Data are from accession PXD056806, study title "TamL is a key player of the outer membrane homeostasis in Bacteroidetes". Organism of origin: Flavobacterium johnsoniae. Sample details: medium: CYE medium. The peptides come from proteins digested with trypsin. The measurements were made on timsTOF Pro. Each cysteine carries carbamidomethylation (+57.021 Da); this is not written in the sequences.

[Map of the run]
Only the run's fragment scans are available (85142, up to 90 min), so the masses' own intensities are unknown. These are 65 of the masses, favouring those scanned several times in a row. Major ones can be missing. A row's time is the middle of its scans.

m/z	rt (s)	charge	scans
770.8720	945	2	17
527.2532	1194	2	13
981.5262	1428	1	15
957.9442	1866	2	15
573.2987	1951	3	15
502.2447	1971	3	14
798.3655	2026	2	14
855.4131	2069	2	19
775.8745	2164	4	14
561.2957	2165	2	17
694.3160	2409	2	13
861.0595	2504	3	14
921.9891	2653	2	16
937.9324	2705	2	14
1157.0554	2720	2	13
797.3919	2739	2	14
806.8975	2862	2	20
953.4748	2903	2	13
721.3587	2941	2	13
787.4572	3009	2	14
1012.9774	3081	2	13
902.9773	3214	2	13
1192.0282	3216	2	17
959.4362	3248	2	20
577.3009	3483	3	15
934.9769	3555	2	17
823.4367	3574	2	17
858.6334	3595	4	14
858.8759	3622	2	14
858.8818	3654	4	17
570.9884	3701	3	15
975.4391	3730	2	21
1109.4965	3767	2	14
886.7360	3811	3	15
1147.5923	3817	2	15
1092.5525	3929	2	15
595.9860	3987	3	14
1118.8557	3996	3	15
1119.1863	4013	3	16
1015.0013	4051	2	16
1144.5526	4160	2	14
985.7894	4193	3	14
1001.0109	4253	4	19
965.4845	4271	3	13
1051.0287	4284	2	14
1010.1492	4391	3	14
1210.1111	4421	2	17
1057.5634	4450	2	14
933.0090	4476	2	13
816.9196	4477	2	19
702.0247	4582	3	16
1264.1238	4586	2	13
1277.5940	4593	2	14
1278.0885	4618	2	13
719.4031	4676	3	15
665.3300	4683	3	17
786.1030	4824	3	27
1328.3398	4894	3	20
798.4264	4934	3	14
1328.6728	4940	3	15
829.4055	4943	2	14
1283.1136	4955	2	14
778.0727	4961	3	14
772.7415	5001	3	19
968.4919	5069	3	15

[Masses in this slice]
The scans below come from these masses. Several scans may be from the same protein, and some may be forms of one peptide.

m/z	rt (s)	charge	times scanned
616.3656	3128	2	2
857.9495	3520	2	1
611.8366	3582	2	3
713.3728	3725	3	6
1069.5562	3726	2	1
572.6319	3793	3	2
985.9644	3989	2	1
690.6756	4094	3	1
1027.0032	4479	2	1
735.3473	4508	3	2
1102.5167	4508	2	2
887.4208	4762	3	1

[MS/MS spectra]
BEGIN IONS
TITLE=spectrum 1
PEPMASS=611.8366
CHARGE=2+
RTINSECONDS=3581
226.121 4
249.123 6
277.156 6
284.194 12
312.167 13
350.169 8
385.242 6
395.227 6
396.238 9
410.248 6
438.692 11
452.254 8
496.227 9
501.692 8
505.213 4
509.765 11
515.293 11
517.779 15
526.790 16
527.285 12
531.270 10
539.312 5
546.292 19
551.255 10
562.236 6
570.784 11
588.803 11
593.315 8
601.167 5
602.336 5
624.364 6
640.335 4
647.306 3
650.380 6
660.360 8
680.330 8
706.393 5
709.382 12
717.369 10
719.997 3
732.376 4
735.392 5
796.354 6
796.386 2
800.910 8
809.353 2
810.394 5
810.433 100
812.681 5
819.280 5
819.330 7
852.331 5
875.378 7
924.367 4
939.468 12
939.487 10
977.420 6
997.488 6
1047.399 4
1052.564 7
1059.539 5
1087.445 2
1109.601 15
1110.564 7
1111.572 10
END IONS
Fragment ions:
395.227 y3 +TFK
709.382 y6 +SNI
810.433 y7 +T
939.487 y8 +E
1052.564 y9 +L
526.790 y9^2
1109.601 y10 +G
284.194 b3 +IGL
277.156 y2-17
517.779 y9-18^2
546.292 y10-18^2
1059.539 b10-17
Top candidate: IGLETSNITFK
Estimated probability: 0.99
From: Acetate kinase (ackA, A5FE24)

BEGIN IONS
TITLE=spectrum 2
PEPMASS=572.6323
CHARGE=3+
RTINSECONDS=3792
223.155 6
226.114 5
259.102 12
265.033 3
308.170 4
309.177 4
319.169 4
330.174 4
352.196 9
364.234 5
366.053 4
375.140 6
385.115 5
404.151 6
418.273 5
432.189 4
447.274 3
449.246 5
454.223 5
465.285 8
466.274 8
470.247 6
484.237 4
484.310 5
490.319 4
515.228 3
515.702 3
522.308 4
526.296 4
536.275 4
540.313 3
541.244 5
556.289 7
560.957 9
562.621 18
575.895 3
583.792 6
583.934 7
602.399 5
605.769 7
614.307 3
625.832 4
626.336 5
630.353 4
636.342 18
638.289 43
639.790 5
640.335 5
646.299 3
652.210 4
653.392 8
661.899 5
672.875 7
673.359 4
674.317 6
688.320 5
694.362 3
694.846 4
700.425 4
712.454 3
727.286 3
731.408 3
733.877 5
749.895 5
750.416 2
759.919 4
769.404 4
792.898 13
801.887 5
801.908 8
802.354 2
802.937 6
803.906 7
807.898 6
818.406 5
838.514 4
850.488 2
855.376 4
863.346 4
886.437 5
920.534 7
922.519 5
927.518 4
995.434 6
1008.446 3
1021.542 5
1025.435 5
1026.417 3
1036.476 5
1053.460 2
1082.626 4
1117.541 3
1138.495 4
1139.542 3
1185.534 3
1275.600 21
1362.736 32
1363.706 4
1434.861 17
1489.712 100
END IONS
Fragment ions:
418.273 y4
636.342 y6 +SM
1025.435 y10
1275.600 y12 +HL
638.289 y12^2
694.846 y13^2 +I
1489.712 y14 +T
801.908 y15^2 +I
920.534 b9
792.898 y15-18^2
364.234 int(IHL)
465.285 int(ITIH)
Top candidate: IITIHLGN[Deamidated]GCSMTAVK
Estimated probability: 0.98
From: Acetate kinase (ackA, A5FE24)

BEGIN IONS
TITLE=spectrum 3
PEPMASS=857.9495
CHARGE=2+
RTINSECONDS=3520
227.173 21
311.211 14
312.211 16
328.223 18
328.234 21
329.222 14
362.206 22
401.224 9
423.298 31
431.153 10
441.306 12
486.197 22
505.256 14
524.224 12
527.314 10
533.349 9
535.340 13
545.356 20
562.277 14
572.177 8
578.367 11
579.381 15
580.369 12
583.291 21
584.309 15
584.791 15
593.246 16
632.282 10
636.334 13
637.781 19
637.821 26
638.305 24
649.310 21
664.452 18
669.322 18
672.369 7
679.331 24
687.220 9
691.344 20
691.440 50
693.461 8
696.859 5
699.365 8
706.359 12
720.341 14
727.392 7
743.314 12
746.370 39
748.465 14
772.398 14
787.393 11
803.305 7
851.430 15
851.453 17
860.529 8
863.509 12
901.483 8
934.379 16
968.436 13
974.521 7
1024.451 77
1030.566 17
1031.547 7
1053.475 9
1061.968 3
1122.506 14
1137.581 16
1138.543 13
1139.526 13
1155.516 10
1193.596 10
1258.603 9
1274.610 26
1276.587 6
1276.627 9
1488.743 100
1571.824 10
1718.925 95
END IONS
Compared with scan 2, the neutral mass is about 0.99 Da lighter. Recurring here: scan 2's y6. Shifted by that mass: that scan's y10 to 1024.451, y12 to 1274.610, y14 to 1488.743.
Fragment ions:
636.334 y6
1024.451 y10
1274.610 y12 +HL
1488.743 y14 +TI
227.173 b2 +II
328.223 b3 +T
441.306 b4 +I
578.367 b5 +H
691.440 b6 +L
748.465 b7 +G
423.298 b4-18
691.344 b13-17^2
Top candidate: IITIHLGNGCSMTAVK
Estimated probability: 0.90
From: Acetate kinase (ackA, A5FE24)

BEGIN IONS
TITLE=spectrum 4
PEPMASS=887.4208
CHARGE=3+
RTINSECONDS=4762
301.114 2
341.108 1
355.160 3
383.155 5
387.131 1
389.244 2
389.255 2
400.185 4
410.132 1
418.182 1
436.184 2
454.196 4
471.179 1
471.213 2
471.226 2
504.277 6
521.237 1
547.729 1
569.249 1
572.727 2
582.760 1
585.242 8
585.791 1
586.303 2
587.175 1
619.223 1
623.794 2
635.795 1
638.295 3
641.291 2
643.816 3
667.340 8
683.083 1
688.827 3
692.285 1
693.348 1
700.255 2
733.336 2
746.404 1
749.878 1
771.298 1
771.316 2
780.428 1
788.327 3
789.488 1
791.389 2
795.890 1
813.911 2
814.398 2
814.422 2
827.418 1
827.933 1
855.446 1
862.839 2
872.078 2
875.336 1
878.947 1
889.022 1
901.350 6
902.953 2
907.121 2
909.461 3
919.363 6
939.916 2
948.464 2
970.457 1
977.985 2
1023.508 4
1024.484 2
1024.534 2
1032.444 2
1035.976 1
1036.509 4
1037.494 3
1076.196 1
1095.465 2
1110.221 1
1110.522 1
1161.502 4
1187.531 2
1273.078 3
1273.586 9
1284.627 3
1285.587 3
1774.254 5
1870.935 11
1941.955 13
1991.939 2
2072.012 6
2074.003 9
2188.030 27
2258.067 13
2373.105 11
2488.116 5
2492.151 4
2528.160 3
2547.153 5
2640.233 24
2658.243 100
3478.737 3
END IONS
Fragment ions: no assignments
Top candidate: no reliable match
A peptide near this m/z would explain some peaks: LGDNADMAMIELVDFNELYNGGKK/3 at m/z 886.42, with b4 400.185, b8 788.327, b9 919.363, b10 1032.444, y11 1284.627, y18 2072.012

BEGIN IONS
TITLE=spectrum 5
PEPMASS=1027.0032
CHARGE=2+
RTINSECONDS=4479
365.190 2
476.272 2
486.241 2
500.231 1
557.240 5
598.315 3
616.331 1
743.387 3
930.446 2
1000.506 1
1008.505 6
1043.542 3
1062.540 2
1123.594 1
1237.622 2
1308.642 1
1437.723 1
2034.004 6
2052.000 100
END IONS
Fragment ions:
476.272 y4
1062.540 y9
557.240 b6
Top candidate: [Gln->pyro-Glu]-QSGMLGLTGYSDLRDIESK
Estimated probability: 0.60
From: Acetate kinase (ackA, A5FE24), if the peptide is right
Another precursor seems to contribute: IGTSGSLQADIPVDSFVMSK/2 at m/z 1026.52, with b7 616.331, b11 1043.542, y11 1237.622, y12 1308.642

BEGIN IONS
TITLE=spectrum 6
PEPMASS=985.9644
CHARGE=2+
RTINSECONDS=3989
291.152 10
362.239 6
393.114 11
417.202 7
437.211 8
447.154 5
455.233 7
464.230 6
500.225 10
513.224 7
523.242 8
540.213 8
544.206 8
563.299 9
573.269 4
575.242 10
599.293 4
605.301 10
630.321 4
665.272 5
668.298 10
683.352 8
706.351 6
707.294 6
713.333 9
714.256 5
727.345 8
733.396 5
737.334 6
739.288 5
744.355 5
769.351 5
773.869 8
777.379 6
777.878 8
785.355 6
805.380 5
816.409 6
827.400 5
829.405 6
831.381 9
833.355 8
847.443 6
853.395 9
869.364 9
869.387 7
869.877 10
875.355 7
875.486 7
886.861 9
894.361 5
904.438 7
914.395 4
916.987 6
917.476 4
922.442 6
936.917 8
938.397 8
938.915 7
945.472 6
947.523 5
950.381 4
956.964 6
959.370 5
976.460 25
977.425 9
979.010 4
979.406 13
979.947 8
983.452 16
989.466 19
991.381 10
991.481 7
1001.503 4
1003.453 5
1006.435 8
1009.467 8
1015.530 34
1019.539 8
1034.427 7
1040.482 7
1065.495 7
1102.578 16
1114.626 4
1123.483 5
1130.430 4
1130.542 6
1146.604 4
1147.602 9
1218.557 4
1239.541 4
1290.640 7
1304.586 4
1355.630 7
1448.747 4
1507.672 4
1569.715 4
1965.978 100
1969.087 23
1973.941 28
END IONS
Fragment ions:
464.230 y4
563.299 y5 +V
733.396 y7 +GL
847.443 y8 +N
1015.530 y10 +PA
1102.578 y11 +S
727.345 y14^2 +M[Oxidation]GF
777.878 y15^2 +T
417.202 b4
665.272 b6 +TM[Oxidation]
869.364 b8 +GF
769.351 y15-17^2
938.397 b9-18
Top candidate: SIDTTM[Oxidation]GFSPANGLVMGTR
Estimated probability: 0.90
From: Acetate kinase (ackA, A5FE24)

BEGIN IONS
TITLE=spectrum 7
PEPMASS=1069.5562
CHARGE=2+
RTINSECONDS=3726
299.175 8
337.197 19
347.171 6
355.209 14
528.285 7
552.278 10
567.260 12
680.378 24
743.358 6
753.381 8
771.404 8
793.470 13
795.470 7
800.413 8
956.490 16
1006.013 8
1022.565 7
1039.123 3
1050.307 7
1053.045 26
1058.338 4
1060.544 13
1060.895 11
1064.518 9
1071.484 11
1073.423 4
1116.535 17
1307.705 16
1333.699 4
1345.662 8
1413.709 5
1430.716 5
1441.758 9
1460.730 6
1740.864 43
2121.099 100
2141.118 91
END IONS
Fragment ions:
355.209 y3 +AHK
680.378 y6 +PVE
793.470 y7 +I
1022.565 y9 +QT
1740.864 y15
299.175 b3 +QVA
1116.535 b10
1345.662 b12 +QT
337.197 y3-18
528.285 b5-17
743.358 b7-18
1060.544 parent-18^2
Top candidate: QVAVFDTAFHQTIPVEAHK
Estimated probability: 0.90
From: Acetate kinase (ackA, A5FE24)

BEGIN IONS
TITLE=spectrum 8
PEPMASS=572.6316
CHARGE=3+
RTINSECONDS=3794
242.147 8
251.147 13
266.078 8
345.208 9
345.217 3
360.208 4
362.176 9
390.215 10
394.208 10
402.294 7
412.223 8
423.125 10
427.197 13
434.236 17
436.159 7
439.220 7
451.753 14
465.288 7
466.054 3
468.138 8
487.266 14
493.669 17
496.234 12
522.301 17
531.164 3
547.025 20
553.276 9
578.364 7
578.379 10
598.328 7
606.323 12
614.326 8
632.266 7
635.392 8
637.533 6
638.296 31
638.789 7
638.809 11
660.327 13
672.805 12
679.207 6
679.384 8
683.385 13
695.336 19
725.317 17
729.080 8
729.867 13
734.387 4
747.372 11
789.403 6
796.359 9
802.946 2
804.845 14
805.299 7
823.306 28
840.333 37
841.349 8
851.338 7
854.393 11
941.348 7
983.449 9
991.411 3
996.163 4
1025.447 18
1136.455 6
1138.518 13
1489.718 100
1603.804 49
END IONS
Same precursor as scan 2 and at about the same time. Recurring here: scan 2's y10, y12^2 and y14.
Fragment ions:
796.359 y7
427.197 y8^2 +G
1025.447 y10 +GN[Deamidated]
1138.518 y11 +L
638.296 y12^2 +H
1489.718 y14 +TI
578.364 b5
451.753 b9-18^2
Top candidate: IITIHLGN[Deamidated]GCSMTAVK
Estimated probability: 0.55
From: Acetate kinase (ackA, A5FE24), if the peptide is right

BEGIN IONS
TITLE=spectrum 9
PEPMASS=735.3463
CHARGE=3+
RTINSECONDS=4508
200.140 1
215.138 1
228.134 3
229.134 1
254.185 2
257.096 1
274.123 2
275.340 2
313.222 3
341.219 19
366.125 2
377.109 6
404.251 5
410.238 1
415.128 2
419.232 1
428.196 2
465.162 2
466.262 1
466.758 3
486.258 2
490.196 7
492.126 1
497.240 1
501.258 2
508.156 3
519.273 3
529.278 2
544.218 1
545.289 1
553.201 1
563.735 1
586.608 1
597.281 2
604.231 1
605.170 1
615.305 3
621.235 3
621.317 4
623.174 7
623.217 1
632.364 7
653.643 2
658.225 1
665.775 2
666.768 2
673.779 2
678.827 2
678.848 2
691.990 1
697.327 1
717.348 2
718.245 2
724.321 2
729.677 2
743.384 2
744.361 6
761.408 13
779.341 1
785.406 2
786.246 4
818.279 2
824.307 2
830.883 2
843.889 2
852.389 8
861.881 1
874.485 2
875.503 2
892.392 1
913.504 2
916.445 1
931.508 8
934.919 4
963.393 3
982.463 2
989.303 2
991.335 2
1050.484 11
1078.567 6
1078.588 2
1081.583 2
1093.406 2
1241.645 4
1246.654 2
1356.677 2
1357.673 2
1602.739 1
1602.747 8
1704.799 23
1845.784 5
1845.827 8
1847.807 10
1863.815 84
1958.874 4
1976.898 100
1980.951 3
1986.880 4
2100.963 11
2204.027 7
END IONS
Fragment ions:
404.251 y3 +KEK
519.273 y4 +D
632.364 y5 +I
761.408 y6 +E
874.485 y7 +I
931.508 y8 +G
466.262 y8^2
1078.588 y9 +F
1241.645 y10 +Y
621.317 y10^2
1356.677 y11 +D
678.848 y11^2
744.361 y12^2 +M
1602.739 y13 +D
852.389 y14^2 +T
1863.815 y15 +C
1976.898 y16 +I
228.134 b2 +NL
341.219 b3 +I
501.258 b4 +C
963.393 b8
743.384 y6-18
913.504 y8-18
843.889 y14-17^2
1845.784 y15-18
1958.874 y16-18
200.140 a2
313.222 a3
729.677 parent-17^3
2204.027 parent
274.123 int(IC)
486.258 int(EIDK)
490.196 int(ICTD)
508.156 int(CTDM)
1357.673 y11 M+1
Top candidate: NLICTDMDYFGIEIDKEK
Estimated probability: 0.99
From: Acetate kinase (ackA, A5FE24)

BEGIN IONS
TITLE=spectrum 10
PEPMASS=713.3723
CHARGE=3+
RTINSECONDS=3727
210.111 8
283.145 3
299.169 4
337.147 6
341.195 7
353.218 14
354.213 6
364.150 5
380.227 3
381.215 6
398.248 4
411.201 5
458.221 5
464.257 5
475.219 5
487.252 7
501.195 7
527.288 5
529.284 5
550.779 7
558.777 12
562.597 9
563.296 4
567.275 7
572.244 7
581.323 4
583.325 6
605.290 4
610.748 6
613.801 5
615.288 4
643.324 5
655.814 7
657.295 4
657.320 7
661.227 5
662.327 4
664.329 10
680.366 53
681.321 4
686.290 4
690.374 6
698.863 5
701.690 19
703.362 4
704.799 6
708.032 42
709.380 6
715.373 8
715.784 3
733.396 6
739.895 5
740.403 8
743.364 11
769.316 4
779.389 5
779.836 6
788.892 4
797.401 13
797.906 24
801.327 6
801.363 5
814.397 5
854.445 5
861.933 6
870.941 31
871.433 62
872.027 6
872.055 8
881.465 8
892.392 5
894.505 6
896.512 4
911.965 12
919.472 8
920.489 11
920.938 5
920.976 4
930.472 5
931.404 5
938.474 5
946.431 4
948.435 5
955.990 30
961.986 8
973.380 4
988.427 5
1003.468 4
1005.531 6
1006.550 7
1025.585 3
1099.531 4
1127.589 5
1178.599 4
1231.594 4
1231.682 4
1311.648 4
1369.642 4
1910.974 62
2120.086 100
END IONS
Fragment ions:
583.325 y5
680.366 y6 +P
894.505 y8 +TI
739.895 y13^2
797.401 y14^2 +D
870.941 y15^2 +F
920.489 y16^2 +V
1910.974 y17 +A
955.990 y17^2
1005.531 y18^2 +V
299.169 b3 +QVA
558.777 b10^2
788.892 y14-17^2
861.933 y15-18^2
911.965 y16-17^2
380.227 b4-18
381.215 b4-17
527.288 b5-18
743.364 b7-18
814.397 b8-18
1099.531 b10-17
613.801 b11-18^2
664.329 b12-18^2
919.472 b17-17^2
364.150 int(FDT)
740.403 y13^2 M+1
797.906 y14^2 M+1
Top candidate: QVAVFDTAFHQTIPVEAHK
Estimated probability: 0.99
From: Acetate kinase (ackA, A5FE24)

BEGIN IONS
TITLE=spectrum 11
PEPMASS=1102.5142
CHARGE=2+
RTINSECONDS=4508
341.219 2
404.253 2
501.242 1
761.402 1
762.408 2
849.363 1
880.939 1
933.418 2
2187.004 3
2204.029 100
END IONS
The same neutral mass as scan 9, in a different charge state and at about the same time. Recurring here: scan 9's b3, y3 and y6.
Fragment ions:
404.253 y3 +KEK
761.402 y6 +EID
341.219 b3 +NLI
501.242 b4 +C
2204.029 parent
Top candidate: NLICTDMDYFGIEIDKEK
Estimated probability: 0.60
From: Acetate kinase (ackA, A5FE24), if the peptide is right

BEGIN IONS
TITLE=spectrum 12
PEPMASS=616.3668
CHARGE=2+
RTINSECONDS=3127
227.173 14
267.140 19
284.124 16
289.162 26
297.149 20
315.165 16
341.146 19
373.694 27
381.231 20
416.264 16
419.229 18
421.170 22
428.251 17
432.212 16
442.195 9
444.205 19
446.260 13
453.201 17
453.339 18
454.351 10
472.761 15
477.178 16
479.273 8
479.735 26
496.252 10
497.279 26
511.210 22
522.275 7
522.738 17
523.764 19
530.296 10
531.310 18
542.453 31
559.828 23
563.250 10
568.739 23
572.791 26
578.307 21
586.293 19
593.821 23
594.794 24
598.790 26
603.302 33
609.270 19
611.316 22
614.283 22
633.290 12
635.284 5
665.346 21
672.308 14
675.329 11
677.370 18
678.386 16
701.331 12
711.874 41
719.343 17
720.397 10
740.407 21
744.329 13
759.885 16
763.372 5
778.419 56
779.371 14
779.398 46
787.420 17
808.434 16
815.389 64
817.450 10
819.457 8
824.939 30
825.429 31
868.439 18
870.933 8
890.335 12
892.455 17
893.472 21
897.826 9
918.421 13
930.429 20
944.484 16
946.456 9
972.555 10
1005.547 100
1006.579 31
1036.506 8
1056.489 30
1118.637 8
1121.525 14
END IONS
Fragment ions:
578.307 y6
665.346 y7 +S
779.398 y8 +N
1005.547 y10 +II
1118.637 y11 +L
559.828 y11^2
227.173 b2 +IL
453.339 b4 +II
972.555 b10
Top candidate: ILIINSGSSSIK
Estimated probability: 0.90
From: Acetate kinase (ackA, A5FE24)

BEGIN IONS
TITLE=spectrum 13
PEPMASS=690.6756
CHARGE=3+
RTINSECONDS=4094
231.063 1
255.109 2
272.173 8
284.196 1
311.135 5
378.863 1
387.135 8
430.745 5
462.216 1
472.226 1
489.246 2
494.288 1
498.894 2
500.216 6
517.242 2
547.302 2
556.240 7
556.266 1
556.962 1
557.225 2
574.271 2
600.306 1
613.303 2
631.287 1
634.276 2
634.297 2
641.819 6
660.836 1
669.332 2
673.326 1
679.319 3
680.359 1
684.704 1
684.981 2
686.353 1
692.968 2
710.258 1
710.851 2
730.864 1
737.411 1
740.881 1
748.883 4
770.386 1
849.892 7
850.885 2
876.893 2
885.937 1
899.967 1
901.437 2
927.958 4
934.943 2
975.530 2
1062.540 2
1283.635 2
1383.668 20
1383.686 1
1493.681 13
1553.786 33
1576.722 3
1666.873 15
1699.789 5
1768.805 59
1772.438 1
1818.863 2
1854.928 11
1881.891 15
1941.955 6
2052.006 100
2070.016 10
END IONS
Fragment ions:
430.745 y7^2
975.530 y8 +D
1062.540 y9 +S
613.303 y10^2 +Y
641.819 y11^2 +G
1383.668 y12 +T
748.883 y13^2 +L
1553.786 y14 +G
1666.873 y15 +L
1854.928 y17 +GM
927.958 y17^2
1941.955 y18 +S
517.242 b5
574.271 b6 +G
255.109 b3-18
387.135 b4-17
500.216 b5-17
669.332 b7-18
770.386 b8-18
1576.722 b15-18
1818.863 b17-18
489.246 a5
2070.016 parent
284.196 int(LGL)
Top candidate: QSGMLGLTGYSDLRDIESK
Estimated probability: 0.99
From: Acetate kinase (ackA, A5FE24)

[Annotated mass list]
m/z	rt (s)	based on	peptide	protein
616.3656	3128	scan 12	ILIINSGSSSIK	ackA
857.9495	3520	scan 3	IITIHLGNGCSMTAVK	ackA
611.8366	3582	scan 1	IGLETSNITFK	ackA
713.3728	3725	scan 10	QVAVFDTAFHQTIPVEAHK	ackA
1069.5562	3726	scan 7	QVAVFDTAFHQTIPVEAHK	ackA
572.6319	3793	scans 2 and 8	IITIHLGN[Deamidated]GCSMTAVK	ackA
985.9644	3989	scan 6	SIDTTM[Oxidation]GFSPANGLVMGTR	ackA
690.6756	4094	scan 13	QSGMLGLTGYSDLRDIESK	ackA
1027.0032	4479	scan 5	[Gln->pyro-Glu]-QSGMLGLTGYSDLRDIESK (uncertain)	ackA, if the peptide is right
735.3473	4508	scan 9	NLICTDMDYFGIEIDKEK	ackA
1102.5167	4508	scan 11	NLICTDMDYFGIEIDKEK (uncertain)	ackA, if the peptide is right
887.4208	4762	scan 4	not assigned	-

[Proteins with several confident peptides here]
- Scans 1, 2, 3, 6, 7, 9, 10, 12 and 13: 7 peptides of Acetate kinase (ackA, A5FE24). These scans cover residues 3-14, 34-44, 142-160, 200-215, 219-237, 267-285 and 336-353 of its 394 residues. Scans 5, 8 and 11 may belong here too.